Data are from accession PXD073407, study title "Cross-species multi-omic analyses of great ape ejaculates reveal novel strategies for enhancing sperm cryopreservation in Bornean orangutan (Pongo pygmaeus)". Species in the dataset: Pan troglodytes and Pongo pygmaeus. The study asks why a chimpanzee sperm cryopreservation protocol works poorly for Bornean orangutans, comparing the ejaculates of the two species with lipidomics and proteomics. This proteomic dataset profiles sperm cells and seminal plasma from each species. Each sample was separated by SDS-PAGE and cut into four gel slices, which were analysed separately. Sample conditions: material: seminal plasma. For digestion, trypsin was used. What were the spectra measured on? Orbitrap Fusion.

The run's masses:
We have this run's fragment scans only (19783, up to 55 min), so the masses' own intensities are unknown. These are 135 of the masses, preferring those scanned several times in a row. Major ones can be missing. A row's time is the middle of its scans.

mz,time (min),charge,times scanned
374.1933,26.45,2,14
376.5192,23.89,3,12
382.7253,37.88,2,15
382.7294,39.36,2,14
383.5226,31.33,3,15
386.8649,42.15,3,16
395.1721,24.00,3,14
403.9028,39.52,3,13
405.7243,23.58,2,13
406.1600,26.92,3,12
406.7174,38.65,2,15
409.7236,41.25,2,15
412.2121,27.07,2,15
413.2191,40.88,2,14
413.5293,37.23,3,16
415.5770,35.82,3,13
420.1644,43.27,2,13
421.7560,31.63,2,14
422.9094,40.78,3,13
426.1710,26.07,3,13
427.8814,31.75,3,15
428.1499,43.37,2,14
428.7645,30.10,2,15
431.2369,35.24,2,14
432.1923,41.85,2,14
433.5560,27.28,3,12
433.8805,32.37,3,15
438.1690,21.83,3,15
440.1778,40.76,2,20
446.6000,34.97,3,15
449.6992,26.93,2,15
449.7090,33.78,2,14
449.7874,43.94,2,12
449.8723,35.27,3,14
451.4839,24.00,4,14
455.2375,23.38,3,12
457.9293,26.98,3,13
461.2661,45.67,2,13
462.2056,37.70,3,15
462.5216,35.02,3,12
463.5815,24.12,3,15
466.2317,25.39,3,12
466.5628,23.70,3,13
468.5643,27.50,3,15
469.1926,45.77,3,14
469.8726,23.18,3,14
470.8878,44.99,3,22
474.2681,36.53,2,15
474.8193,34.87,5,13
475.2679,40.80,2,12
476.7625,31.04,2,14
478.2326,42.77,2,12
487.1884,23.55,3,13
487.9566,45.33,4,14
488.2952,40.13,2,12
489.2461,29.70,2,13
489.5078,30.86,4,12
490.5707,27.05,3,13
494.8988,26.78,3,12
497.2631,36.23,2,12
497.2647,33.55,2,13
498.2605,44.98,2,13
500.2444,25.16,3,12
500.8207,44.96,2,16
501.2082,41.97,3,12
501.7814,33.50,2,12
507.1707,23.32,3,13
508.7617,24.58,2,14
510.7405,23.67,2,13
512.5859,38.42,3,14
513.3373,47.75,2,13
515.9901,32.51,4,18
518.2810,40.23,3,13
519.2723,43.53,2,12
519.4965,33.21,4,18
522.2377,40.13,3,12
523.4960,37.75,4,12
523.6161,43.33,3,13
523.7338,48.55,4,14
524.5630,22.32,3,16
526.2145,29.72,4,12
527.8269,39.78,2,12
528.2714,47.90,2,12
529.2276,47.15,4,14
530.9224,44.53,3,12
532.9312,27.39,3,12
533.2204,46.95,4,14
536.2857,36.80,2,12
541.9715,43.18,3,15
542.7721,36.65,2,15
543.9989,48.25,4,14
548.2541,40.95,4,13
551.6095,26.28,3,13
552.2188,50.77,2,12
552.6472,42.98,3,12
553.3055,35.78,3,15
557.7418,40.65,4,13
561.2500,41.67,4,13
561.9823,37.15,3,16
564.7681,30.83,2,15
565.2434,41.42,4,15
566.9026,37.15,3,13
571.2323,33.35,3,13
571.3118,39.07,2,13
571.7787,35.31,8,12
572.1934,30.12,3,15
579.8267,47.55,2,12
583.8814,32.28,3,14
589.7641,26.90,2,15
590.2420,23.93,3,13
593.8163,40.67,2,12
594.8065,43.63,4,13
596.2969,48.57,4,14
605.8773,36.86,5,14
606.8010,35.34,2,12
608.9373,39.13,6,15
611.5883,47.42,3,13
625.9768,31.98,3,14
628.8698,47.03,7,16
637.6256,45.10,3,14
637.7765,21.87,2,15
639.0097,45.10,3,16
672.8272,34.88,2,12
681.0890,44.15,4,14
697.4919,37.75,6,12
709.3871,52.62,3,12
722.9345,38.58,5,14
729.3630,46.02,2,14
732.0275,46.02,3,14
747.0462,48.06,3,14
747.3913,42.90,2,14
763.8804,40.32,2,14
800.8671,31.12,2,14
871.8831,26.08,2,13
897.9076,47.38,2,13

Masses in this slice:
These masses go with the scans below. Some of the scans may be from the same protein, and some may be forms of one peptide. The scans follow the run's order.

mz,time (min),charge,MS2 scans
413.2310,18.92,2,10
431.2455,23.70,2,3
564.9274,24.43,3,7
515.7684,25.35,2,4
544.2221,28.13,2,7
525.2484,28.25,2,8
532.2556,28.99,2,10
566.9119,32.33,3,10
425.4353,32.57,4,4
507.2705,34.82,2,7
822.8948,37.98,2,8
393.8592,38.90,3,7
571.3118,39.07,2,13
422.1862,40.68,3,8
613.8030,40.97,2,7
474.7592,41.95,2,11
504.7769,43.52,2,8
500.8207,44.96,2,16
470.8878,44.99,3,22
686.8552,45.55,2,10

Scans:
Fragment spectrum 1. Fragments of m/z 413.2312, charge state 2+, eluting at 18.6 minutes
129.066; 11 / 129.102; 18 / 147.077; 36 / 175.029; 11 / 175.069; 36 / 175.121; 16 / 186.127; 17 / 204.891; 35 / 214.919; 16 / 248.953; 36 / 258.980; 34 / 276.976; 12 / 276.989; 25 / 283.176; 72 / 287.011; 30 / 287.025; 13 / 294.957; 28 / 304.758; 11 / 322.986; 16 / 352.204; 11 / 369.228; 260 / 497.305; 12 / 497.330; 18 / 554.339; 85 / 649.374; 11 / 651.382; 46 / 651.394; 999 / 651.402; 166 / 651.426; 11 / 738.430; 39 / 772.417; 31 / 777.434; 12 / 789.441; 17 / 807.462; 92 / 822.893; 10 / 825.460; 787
Ranked matches:
1. SSPGKPPR [98%]
Peak annotations:
  651.394 y6
  825.460 p
  369.228 y3
  554.339 y5
  283.176 internal-PGK
  738.430 y7
  147.077 a2
  175.069 b2
  175.121 y1
  352.204 y3-17

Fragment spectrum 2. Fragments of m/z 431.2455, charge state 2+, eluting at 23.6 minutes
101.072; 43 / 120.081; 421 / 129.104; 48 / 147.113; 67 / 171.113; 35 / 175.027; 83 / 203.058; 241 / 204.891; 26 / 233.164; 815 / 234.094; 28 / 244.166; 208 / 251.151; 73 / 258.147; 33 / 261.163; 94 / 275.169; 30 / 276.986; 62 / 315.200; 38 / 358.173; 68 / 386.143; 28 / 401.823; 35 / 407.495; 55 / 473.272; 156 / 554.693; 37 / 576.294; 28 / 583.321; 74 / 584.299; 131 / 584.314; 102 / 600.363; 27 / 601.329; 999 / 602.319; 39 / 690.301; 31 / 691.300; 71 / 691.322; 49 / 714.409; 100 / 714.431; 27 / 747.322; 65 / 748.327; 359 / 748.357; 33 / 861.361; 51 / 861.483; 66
Ranked matches:
1. FIQSAAPK [90%]
Peak annotations:
  601.329 y6
  233.164 a2
  120.081 immonium F
  244.166 y2
  473.272 y5
  584.299 y6-17
  714.409 y7
  261.163 b2
  583.321 y6-18
  358.173 internal-QSAA
  147.113 y1
  861.483 p
  101.072 immonium Q
  315.200 y3

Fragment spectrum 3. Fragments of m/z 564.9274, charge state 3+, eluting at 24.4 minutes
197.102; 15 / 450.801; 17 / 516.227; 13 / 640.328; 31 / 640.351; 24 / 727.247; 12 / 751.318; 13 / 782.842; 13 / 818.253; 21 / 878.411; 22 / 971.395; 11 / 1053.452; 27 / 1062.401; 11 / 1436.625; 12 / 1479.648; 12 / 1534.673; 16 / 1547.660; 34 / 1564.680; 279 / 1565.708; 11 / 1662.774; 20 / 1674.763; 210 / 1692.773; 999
Ranked matches: none found

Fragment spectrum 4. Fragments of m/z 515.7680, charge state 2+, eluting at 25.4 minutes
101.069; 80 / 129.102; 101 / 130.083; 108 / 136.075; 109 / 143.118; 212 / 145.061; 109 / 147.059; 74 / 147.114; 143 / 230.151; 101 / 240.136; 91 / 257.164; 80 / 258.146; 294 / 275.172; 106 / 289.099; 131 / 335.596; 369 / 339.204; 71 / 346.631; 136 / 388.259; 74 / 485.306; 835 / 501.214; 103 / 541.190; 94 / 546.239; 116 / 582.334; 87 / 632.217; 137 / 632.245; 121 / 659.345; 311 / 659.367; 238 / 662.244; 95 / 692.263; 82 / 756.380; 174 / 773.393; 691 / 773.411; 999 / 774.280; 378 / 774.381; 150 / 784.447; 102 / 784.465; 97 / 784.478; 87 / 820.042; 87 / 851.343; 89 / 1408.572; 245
Ranked matches:
1. SGINC[Propionamide]PIQK [90%]
Peak annotations:
  485.306 y4
  773.393 y6
  659.345 y5
  258.146 b3
  756.380 b7
  147.114 y1
  546.239 b5
  145.061 b2
  275.172 y2
  129.102 y1-18
  230.151 a3
  240.136 b3-18
  388.259 y3
  339.204 internal-PIQ

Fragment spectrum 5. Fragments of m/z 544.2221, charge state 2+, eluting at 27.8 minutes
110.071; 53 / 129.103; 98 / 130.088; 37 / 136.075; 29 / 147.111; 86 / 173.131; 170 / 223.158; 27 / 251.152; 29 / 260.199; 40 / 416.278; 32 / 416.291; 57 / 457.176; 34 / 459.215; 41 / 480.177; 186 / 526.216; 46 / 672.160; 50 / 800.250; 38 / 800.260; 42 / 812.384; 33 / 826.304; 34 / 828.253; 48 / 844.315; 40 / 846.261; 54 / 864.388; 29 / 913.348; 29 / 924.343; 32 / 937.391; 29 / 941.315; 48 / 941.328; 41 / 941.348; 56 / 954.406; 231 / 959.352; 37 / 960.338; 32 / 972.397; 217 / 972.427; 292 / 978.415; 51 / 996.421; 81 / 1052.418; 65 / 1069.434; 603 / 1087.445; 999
Ranked matches:
1. DC[Carbamidomethyl]GSVDGVIK with a calcium ion in place of two protons (+37.947 Da) (unlocalised) [90%]
Peak annotations:
  1087.445 p
  972.427 y9
  954.406 y9-18
  129.103 y1-18
  147.111 y1
  416.291 y4
  672.160 b6
  828.253 b8
  800.260 a8
  941.328 b9
  260.199 y2
  130.088 y1-17
  812.384 y8
  913.348 a9

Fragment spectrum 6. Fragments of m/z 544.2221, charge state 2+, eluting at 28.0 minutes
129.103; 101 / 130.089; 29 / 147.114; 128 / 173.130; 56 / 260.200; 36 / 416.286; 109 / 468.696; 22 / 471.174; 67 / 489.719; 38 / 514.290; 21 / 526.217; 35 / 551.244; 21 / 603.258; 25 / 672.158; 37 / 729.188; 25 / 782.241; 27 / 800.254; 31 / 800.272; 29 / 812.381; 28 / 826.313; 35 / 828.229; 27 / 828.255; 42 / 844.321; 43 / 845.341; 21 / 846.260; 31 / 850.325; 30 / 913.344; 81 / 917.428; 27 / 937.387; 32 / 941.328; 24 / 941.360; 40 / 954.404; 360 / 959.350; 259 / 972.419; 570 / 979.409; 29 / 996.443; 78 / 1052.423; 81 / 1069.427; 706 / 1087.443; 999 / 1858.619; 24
The same precursor as scan 5 and at about the same time. Recurring here: that scan's b6, b8, b9, y1, y2, y4, y8 and y9.
Ranked matches:
1. DC[Carbamidomethyl]GSVDGVIK + a calcium ion in place of two protons (+37.947 Da) (site open) [90%]
Peak annotations:
  1087.443 p
  972.419 y9
  954.404 y9-18
  147.114 y1
  416.286 y4
  129.103 y1-18
  913.344 a9
  828.255 b8
  672.158 b6
  260.200 y2
  130.089 y1-17
  812.381 y8
  729.188 b7
  941.328 b9
  551.244 y5-18

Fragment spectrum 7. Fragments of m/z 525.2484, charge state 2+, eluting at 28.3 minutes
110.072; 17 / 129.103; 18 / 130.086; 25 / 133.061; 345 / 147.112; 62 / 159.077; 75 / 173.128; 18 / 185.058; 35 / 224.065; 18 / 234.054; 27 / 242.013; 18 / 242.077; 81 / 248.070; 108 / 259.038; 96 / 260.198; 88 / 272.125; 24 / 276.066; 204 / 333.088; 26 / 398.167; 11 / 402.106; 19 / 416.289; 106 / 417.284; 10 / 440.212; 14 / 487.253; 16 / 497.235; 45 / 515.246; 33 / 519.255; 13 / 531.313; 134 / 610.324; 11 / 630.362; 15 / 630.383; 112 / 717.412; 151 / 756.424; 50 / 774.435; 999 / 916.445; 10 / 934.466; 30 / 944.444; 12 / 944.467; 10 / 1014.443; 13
Compared with scan 5, the neutral mass is about 37.95 Da lighter. Shared peaks include that scan's y1, y2 and y4. Shifted by that mass: scan 5's y8 to 774.435, y9 to 934.466.
Ranked matches:
1. DC[Carbamidomethyl]GSVDGVIK [99%]
Peak annotations:
  774.435 y8
  276.066 b2
  717.412 y7
  531.313 y5
  630.383 y6
  248.070 a2
  416.289 y4
  260.198 y2
  147.112 y1
  756.424 y8-18
  934.466 y9
  333.088 b3
  130.086 y1-17
  272.125 internal-VDG
  402.106 b4-18
  129.103 y1-18
  916.445 y9-18

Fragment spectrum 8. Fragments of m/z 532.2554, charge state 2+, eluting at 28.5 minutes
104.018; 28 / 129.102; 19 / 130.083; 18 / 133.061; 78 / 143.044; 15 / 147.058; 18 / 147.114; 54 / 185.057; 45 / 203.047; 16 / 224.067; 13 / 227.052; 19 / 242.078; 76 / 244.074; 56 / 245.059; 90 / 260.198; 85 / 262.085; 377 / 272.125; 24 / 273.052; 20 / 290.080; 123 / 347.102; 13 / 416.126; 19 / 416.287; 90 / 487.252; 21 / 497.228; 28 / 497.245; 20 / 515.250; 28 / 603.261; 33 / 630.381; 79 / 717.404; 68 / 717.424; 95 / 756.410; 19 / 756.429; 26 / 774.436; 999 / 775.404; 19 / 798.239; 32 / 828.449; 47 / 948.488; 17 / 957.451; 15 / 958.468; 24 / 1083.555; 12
Relative to scan 7, this peptide measures about 14.01 Da heavier. Recurring here: scan 7's y1, y2, y4, y6, y7 and y8. Moved by the same mass: that scan's b2 to 290.080, b3 to 347.102, y9 to 948.488.
Ranked matches:
1. DC[Propionamide]GSVDGVIK [90%]
Peak annotations:
  774.436 y8
  262.085 a2
  290.080 b2
  717.424 y7
  416.287 y4
  260.198 y2
  630.381 y6
  147.114 y1
  756.429 y8-18
  272.125 internal-VDG
  416.126 b4-18
  129.102 y1-18
  948.488 y9
  347.102 b3

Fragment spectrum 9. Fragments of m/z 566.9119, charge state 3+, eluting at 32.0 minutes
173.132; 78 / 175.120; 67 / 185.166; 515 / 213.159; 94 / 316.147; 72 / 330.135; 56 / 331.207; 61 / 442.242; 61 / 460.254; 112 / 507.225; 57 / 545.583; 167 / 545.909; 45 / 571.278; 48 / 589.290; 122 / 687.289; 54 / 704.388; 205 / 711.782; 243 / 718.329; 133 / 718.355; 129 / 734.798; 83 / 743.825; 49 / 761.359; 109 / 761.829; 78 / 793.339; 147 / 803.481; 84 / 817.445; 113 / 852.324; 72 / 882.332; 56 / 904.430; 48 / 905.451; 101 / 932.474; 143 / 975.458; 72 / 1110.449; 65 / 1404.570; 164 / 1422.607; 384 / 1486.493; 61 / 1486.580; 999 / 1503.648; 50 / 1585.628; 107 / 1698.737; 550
Ranked matches:
1. LVGGPM[Oxidation]DASVEEEGVR plus a calcium ion in place of two protons (+37.947 Da), site not determined [90%]
Peak annotations:
  1486.580 y14
  185.166 a2
  545.583 p-64^3
  793.339 y15^2
  718.329 y6
  589.290 y5
  460.254 y4
  1585.628 y15
  213.159 b2
  734.798 y14-18^2
  316.147 internal-SVE
  975.458 y9
  175.120 y1
  1110.449 b11
  331.207 y3
  442.242 y4-18
  882.332 b9
  904.430 y8
  571.278 y5-18

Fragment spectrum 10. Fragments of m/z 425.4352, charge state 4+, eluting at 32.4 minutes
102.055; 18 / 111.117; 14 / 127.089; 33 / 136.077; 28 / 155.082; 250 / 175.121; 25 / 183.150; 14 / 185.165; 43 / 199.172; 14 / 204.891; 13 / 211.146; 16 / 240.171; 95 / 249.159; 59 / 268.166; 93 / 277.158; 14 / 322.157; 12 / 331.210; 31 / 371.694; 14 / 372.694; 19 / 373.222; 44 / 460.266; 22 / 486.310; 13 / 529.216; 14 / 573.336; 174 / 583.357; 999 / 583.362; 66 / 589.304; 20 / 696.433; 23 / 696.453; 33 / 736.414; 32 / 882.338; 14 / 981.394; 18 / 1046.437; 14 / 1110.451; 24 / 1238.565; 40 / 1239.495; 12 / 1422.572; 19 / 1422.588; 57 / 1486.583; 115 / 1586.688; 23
Ranked matches:
1. LVGGPM[Oxidation]DASVEEEGVR with a calcium ion in place of two protons (+37.947 Da) (unlocalised) [40%]
Peak annotations:
  1486.583 y14
  1422.588 y14-64
  185.165 a2
  331.210 y3
  175.121 y1
  1110.451 b11
  589.304 y5
  981.394 b10
  102.055 immonium E
  882.338 b9
  1239.495 b12

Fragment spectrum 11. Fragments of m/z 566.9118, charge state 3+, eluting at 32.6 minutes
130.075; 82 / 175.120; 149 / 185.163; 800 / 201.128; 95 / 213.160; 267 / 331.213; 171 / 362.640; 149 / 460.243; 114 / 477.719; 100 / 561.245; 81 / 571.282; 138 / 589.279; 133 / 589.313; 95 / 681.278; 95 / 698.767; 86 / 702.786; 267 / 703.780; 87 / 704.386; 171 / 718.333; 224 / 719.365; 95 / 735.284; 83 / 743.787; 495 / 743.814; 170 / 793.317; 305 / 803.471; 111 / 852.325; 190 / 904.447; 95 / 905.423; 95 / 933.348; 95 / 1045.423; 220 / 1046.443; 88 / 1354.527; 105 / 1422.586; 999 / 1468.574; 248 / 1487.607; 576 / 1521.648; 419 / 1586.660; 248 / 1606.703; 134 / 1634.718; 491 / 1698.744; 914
The same precursor as scan 9. The peaks in common include scan 9's b2, y1, y3, y4, y6 and y8.
Ranked matches:
1. LVGGPM[Oxidation]DASVEEEGVR with a calcium ion in place of two protons (+37.947 Da); the site is not settled [90%]
Peak annotations:
  185.163 a2
  743.787 y14^2
  1521.648 y15-64
  793.317 y15^2
  213.160 b2
  1468.574 y14-18
  718.333 y6
  331.213 y3
  175.120 y1
  571.282 b6
  460.243 y4
  1354.527 y12-18
  904.447 y8
  1046.443 b11-64
  735.284 y14-17^2
  561.245 p-17^3

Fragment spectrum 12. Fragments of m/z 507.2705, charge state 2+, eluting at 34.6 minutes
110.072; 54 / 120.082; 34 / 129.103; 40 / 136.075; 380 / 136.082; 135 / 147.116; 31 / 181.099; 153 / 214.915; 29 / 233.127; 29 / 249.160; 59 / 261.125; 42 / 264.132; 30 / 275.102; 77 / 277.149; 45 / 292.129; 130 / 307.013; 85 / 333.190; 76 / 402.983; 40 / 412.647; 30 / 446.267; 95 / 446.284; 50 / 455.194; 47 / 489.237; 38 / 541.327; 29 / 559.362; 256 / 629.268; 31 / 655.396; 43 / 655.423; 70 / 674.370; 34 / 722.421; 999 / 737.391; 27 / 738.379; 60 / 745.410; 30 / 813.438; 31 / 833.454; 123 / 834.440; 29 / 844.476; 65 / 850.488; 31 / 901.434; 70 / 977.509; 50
Ranked matches:
1. YQYLLTGR [99%]
Peak annotations:
  722.421 y6
  136.075 immonium Y
  559.362 y5
  292.129 b2
  833.454 y7-17
  446.267 y4
  275.102 b2-17
  333.190 y3
  455.194 b3
  850.488 y7
  264.132 a2

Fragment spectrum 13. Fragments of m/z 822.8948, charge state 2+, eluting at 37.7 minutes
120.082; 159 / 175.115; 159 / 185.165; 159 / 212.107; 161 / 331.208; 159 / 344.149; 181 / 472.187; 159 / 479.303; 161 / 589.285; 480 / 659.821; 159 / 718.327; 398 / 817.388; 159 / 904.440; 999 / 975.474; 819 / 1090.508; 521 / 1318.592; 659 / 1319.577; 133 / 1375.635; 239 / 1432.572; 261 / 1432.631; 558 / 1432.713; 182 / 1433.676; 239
Against scan 11, this peptide measures about 53.94 Da lighter. The peaks in common include that scan's y3, y6 and y8.
Ranked matches:
1. LVGGPMDASVEEEGVR [99%]
Peak annotations:
  904.440 y8
  975.474 y9
  1318.592 y12
  1432.631 y14
  1090.508 y10
  589.285 y5
  718.327 y6
  1375.635 y13
  185.165 a2
  331.208 y3

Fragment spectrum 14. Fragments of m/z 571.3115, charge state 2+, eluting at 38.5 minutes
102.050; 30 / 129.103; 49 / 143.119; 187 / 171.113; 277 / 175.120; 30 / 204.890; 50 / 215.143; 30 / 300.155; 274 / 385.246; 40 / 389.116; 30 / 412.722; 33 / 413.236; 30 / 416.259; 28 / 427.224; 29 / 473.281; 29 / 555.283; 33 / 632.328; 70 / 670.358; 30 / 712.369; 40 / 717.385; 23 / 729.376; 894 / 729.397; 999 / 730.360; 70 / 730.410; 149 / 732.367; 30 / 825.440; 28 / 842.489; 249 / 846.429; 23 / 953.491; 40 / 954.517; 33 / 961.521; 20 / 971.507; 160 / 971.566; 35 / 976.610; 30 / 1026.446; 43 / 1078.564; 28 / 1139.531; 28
Ranked matches:
1. GLELPSEIQR [99%]
Peak annotations:
  729.397 y6
  171.113 b2
  300.155 b3
  842.489 y7
  143.119 a2
  971.507 y8
  632.328 y5
  953.491 y8-18
  385.246 a4
  712.369 y6-17
  175.120 y1
  413.236 b4
  416.259 y3
  825.440 y7-17

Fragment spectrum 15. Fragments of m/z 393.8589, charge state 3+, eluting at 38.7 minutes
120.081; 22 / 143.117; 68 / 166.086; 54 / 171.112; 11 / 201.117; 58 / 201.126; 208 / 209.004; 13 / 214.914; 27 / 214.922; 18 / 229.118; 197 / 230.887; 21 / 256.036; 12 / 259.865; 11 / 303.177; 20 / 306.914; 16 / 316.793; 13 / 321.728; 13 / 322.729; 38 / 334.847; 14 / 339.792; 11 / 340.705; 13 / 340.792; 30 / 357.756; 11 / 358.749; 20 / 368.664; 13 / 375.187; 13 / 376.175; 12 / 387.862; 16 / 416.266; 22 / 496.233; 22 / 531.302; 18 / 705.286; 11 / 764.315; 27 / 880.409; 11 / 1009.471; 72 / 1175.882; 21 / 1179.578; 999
Ranked matches: not identified

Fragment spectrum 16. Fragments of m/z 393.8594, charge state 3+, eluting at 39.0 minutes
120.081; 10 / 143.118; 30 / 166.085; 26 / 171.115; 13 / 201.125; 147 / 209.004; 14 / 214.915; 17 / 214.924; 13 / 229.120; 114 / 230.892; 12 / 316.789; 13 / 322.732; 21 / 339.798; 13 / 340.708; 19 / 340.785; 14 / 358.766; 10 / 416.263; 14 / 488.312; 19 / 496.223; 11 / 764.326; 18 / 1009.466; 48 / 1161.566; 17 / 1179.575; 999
Ranked matches: no confident match

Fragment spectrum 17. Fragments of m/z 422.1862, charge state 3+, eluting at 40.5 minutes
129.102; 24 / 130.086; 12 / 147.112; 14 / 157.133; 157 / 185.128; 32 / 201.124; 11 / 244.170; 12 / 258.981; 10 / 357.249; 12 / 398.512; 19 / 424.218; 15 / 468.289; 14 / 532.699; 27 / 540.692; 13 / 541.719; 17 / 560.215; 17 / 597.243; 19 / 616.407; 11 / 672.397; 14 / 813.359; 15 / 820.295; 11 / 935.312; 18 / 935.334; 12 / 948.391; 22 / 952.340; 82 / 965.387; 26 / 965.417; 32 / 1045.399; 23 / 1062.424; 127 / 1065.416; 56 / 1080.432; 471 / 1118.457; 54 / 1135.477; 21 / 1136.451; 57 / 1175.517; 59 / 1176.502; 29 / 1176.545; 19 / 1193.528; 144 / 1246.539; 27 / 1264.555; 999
Ranked matches:
1. ALDFAVGEYNK plus a calcium ion in place of two protons (+37.947 Da), site not determined [85%]
Peak annotations:
  1264.555 p
  1080.432 y9
  157.133 a2
  1193.528 y10
  1062.424 y9-18
  1175.517 y10-18
  1118.457 b10
  965.417 y8
  185.128 b2
  1176.502 y10-17
  129.102 y1-18
  948.391 y8-17
  398.512 y10^3
  424.218 y3
  147.112 y1
  130.086 y1-17

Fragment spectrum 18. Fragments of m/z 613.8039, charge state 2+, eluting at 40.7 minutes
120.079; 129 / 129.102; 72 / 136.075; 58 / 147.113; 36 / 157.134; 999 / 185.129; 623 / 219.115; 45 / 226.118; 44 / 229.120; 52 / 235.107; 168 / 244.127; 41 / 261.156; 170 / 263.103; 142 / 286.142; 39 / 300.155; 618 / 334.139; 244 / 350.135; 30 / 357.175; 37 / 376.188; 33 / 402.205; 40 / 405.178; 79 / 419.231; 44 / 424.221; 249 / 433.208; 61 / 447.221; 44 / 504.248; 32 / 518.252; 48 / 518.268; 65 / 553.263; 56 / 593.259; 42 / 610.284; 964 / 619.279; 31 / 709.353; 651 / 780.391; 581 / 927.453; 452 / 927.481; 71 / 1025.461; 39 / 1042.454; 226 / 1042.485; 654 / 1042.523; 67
Against scan 17, the neutral mass is about 37.94 Da lighter. Recurring here: that scan's b2, y1 and y3. Shifted by that mass: that scan's y8 to 927.453, y9 to 1042.485.
Ranked matches:
1. ALDFAVGEYNK [99%]
Peak annotations:
  157.134 a2
  610.284 y5
  1042.485 y9
  709.353 y6
  185.129 b2
  300.155 b3
  780.391 y7
  927.453 y8
  424.221 y3
  334.139 internal-DFA
  261.156 y2
  235.107 internal-DF-28
  263.103 internal-DF
  120.079 immonium F
  129.102 y1-18
  433.208 internal-DFAV
  136.075 immonium Y
  553.263 y4
  229.120 internal-LD
  219.115 internal-FA
  419.231 a4
  447.221 b4
  593.259 y5-17
  244.127 y2-17
  286.142 internal-VGE
  1025.461 y9-17
  357.175 internal-AVGE
  147.113 y1
  376.188 internal-LDF
  350.135 internal-GEY

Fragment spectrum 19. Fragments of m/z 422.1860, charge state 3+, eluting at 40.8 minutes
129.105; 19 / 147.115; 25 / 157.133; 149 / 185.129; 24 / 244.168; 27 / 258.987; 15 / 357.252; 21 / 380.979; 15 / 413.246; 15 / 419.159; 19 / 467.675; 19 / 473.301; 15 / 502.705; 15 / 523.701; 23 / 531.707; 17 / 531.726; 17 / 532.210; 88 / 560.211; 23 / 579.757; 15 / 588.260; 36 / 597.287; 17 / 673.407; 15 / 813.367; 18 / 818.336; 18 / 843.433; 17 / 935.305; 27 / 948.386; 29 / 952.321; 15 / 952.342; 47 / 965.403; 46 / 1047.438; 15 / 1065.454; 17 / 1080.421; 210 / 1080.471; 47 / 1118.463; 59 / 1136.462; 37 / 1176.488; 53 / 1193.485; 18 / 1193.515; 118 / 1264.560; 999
Same precursor as scan 17 and at about the same time. Recurring here: scan 17's b2, y1, y8, y9 and y10.
Ranked matches:
1. ALDFAVGEYNK plus a calcium ion in place of two protons (+37.947 Da), site not determined [90%]
Peak annotations:
  1264.560 p
  1080.421 y9
  157.133 a2
  1193.515 y10
  532.210 y9-17^2
  1176.488 y10-17
  965.403 y8
  588.260 y10-18^2
  948.386 y8-17
  147.115 y1
  185.129 b2
  818.336 y7
  531.707 y9-18^2

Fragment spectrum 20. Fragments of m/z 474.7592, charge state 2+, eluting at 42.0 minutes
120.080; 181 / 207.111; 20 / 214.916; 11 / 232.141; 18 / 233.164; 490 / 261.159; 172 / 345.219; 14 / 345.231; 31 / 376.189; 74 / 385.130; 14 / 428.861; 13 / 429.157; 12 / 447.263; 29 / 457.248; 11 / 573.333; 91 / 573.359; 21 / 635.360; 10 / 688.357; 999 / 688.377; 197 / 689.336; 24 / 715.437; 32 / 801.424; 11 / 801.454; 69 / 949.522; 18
Ranked matches:
1. FLDVELGR [99%]
Peak annotations:
  688.357 y6
  233.164 a2
  120.080 immonium F
  261.159 b2
  573.333 y5
  376.189 b3
  801.454 y7
  232.141 y2
  345.219 y3
  457.248 b4-18

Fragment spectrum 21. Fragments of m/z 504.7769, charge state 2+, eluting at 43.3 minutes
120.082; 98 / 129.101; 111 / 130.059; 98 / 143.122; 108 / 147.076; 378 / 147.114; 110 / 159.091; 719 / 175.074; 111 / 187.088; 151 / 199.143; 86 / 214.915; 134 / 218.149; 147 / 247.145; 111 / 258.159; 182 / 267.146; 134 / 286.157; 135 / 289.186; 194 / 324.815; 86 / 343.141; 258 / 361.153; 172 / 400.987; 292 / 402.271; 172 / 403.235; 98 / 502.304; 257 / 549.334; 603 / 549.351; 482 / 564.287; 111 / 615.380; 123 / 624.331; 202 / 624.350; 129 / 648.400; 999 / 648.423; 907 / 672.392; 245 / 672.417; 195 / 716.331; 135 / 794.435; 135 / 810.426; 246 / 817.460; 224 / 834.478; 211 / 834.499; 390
Ranked matches:
1. SSWVFIAAK [99%]
Peak annotations:
  648.400 y6
  159.091 immonium W
  549.334 y5
  147.076 a2
  343.141 b3-18
  817.460 y7-17
  834.478 y7
  289.186 y3
  258.159 internal-WV-28
  361.153 b3
  402.271 y4
  218.149 y2
  286.157 internal-WV
  247.145 internal-VF
  129.101 y1-18
  175.074 b2
  147.114 y1
  120.082 immonium F
  403.235 internal-FIAA

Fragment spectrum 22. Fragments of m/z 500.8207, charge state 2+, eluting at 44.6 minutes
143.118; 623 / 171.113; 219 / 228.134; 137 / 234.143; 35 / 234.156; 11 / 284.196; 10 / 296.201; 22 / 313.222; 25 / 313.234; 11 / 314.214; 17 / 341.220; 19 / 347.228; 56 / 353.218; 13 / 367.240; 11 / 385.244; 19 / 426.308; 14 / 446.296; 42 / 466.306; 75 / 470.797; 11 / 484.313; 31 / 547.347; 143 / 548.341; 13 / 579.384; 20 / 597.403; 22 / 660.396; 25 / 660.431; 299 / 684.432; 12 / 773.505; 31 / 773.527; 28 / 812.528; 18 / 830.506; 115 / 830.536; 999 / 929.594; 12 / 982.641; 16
Ranked matches:
1. AVGLLTVISK [99%]
Peak annotations:
  830.536 y8
  143.118 a2
  660.431 y6
  171.113 b2
  547.347 y5
  228.134 b3
  347.228 y3
  446.296 y4
  234.143 y2
  773.505 y7
  313.222 a4
  341.220 b4
  385.244 internal-GLLT
  812.528 y8-18
  929.594 y9
  284.196 internal-GLL

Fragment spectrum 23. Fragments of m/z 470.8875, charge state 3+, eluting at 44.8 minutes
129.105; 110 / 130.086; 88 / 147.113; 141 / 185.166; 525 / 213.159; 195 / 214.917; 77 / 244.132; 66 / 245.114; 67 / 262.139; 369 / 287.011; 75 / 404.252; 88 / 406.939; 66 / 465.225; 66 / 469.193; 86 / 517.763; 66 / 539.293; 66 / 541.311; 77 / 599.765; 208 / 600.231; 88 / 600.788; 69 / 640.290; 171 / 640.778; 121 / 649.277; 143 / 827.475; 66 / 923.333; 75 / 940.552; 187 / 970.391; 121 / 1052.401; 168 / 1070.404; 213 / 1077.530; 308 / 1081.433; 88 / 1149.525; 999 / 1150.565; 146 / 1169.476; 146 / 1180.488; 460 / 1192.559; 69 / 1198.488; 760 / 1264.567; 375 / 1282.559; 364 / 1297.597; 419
Ranked matches:
1. LVVEWQLQDDK with a calcium ion in place of two protons (+37.947 Da); the site is not settled [90%]
Peak annotations:
  1149.525 b9
  1198.488 y9
  185.166 a2
  1180.488 y9-18
  1297.597 y10
  1264.567 b10
  262.139 y2
  599.765 y9^2
  213.159 b2
  640.290 y10-18^2
  147.113 y1
  640.778 y10-17^2
  970.391 y7
  130.086 y1-17
  1081.433 y8-18
  245.114 y2-17
  244.132 y2-18

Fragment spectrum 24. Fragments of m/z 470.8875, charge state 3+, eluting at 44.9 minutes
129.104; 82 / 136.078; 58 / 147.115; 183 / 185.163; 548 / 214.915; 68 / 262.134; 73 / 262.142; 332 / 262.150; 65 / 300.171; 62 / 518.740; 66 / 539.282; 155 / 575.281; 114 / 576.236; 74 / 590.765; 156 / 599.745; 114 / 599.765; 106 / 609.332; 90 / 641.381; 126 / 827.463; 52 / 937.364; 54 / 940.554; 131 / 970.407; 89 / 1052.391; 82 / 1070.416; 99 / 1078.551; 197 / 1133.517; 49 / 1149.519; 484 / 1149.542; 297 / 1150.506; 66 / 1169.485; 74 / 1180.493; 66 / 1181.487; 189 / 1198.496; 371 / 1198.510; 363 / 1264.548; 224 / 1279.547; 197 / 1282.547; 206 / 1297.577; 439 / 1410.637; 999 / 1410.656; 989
The same precursor as scan 23 and at about the same time. The peaks in common include that scan's b9, b10, y1, y2, y7, y9, y9^2 and y10.
Ranked matches:
1. LVVEWQLQDDK plus a calcium ion in place of two protons (+37.947 Da), site not determined [85%]
Peak annotations:
  185.163 a2
  1149.519 b9
  1297.577 y10
  1198.510 y9
  262.142 y2
  1264.548 b10
  1279.547 y10-18
  1181.487 y9-17
  147.115 y1
  590.765 y9-18^2
  599.765 y9^2
  609.332 b5-18
  970.407 y7
  129.104 y1-18
  1180.493 y9-18

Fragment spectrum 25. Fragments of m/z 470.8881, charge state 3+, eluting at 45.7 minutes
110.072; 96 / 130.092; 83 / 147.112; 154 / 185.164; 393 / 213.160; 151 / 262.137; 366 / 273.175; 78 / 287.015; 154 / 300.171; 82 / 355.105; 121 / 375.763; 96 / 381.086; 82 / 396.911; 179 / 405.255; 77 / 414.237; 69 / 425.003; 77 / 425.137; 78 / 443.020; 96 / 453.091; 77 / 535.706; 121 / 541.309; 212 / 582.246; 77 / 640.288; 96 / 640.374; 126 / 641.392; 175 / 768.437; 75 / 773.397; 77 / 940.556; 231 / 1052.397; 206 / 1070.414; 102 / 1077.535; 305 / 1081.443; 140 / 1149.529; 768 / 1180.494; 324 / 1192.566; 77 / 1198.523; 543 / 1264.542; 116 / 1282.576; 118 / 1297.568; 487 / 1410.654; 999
Ranked matches: none found

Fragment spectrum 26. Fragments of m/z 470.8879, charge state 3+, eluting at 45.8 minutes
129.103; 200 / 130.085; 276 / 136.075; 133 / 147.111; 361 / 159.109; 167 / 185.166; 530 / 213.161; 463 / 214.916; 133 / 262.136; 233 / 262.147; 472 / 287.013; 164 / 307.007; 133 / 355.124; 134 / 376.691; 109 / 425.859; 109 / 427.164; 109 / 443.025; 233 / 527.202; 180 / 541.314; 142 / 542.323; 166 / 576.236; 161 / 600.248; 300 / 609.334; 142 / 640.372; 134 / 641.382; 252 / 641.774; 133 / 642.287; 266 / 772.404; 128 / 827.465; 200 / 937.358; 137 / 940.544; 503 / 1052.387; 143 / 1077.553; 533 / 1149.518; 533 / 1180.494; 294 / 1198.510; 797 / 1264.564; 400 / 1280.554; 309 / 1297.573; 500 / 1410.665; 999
Ranked matches: none found

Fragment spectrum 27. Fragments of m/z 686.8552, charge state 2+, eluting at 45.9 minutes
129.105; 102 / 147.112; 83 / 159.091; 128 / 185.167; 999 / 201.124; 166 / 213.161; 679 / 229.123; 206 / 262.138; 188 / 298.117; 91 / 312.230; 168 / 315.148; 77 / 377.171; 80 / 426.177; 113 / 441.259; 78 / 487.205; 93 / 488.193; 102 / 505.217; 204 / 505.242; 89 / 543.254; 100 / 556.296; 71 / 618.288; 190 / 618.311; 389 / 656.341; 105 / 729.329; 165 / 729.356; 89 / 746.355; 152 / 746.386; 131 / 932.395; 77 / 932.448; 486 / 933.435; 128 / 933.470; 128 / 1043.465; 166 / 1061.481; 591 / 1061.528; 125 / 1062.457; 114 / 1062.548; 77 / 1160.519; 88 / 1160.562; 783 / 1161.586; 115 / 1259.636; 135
Compared with scan 23, this peptide measures about 37.94 Da lighter. The peaks in common include that scan's b2, y1 and y2. Moved by the same mass: that scan's y7 to 932.448, y9 to 1160.562, y10 to 1259.636.
Ranked matches:
1. LVVEWQLQDDK [99%]
Peak annotations:
  185.167 a2
  1160.562 y9
  213.161 b2
  1061.481 y8
  932.448 y7
  618.311 y5
  505.217 y4
  262.138 y2
  312.230 b3
  1043.465 y8-18
  729.329 y6-17
  746.355 y6
  1259.636 y10
  159.091 immonium W
  488.193 y4-17
  543.254 internal-VEWQ
  487.205 y4-18
  147.112 y1
  377.171 y3
  315.148 internal-WQ

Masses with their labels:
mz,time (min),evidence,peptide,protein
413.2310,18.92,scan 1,SSPGKPPR,CST3 isoform 1 (A0A6D2XNN6)
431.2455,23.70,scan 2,FIQSAAPK,FAM3B isoform 5 (A0A2J8M821)
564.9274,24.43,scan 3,unknown,-
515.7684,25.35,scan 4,SGINC[Propionamide]PIQK,NPC2
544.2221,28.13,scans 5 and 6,DC[Carbamidomethyl]GSVDGVIK with a calcium ion in place of two protons (+37.947 Da); the site is not settled,NPC2
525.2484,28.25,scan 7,DC[Carbamidomethyl]GSVDGVIK,NPC2
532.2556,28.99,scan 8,DC[Propionamide]GSVDGVIK,NPC2
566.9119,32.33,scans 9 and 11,LVGGPM[Oxidation]DASVEEEGVR + a calcium ion in place of two protons (+37.947 Da) (site open),CST3 isoform 1 (A0A6D2XNN6)
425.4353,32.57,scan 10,LVGGPM[Oxidation]DASVEEEGVR with a calcium ion in place of two protons (+37.947 Da); the site is not settled (only a guess),"CST3 isoform 1 (A0A6D2XNN6), if the peptide is right"
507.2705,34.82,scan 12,YQYLLTGR,TIMP3
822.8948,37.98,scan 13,LVGGPMDASVEEEGVR,CST3 isoform 1 (A0A6D2XNN6)
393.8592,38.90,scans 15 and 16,unknown,-
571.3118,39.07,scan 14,GLELPSEIQR,FAM3B isoform 5 (A0A2J8M821)
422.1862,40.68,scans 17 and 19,"ALDFAVGEYNK plus a calcium ion in place of two protons (+37.947 Da), site not determined",CST3 isoform 1 (A0A6D2XNN6)
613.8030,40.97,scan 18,ALDFAVGEYNK,CST3 isoform 1 (A0A6D2XNN6)
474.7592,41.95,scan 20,FLDVELGR,CST3 isoform 1 (A0A6D2XNN6)
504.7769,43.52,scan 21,SSWVFIAAK,FAM3B isoform 5 (A0A2J8M821)
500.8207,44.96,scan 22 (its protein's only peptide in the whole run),AVGLLTVISK,PSCA (rests on one peptide)
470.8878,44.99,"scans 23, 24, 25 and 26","LVVEWQLQDDK and a calcium ion in place of two protons (+37.947 Da), position not fixed by the fragments",NPC2
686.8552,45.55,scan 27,LVVEWQLQDDK,NPC2

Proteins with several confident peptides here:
- Scans 1, 9, 11, 13, 17, 18, 19 and 20: 4 peptides of CST3 isoform 1 (CK820_G0035224, A0A6D2XNN6). These scans cover residues 27-50, 52-62 and 89-96 of its 146 residues. Scan 10 may belong here too.
- Scans 2, 14 and 21: 3 peptides of FAM3B isoform 5 (CK820_G0022842, A0A2J8M821). These scans cover residues 176-183 and 221-239 of its 270 residues.
- Scans 4, 5, 6, 7, 8, 23, 24 and 27: 3 peptides of NPC intracellular cholesterol transporter 2 (NPC2, P61917). These scans cover residues 26-35, 95-103 and 124-134 of its 151 residues.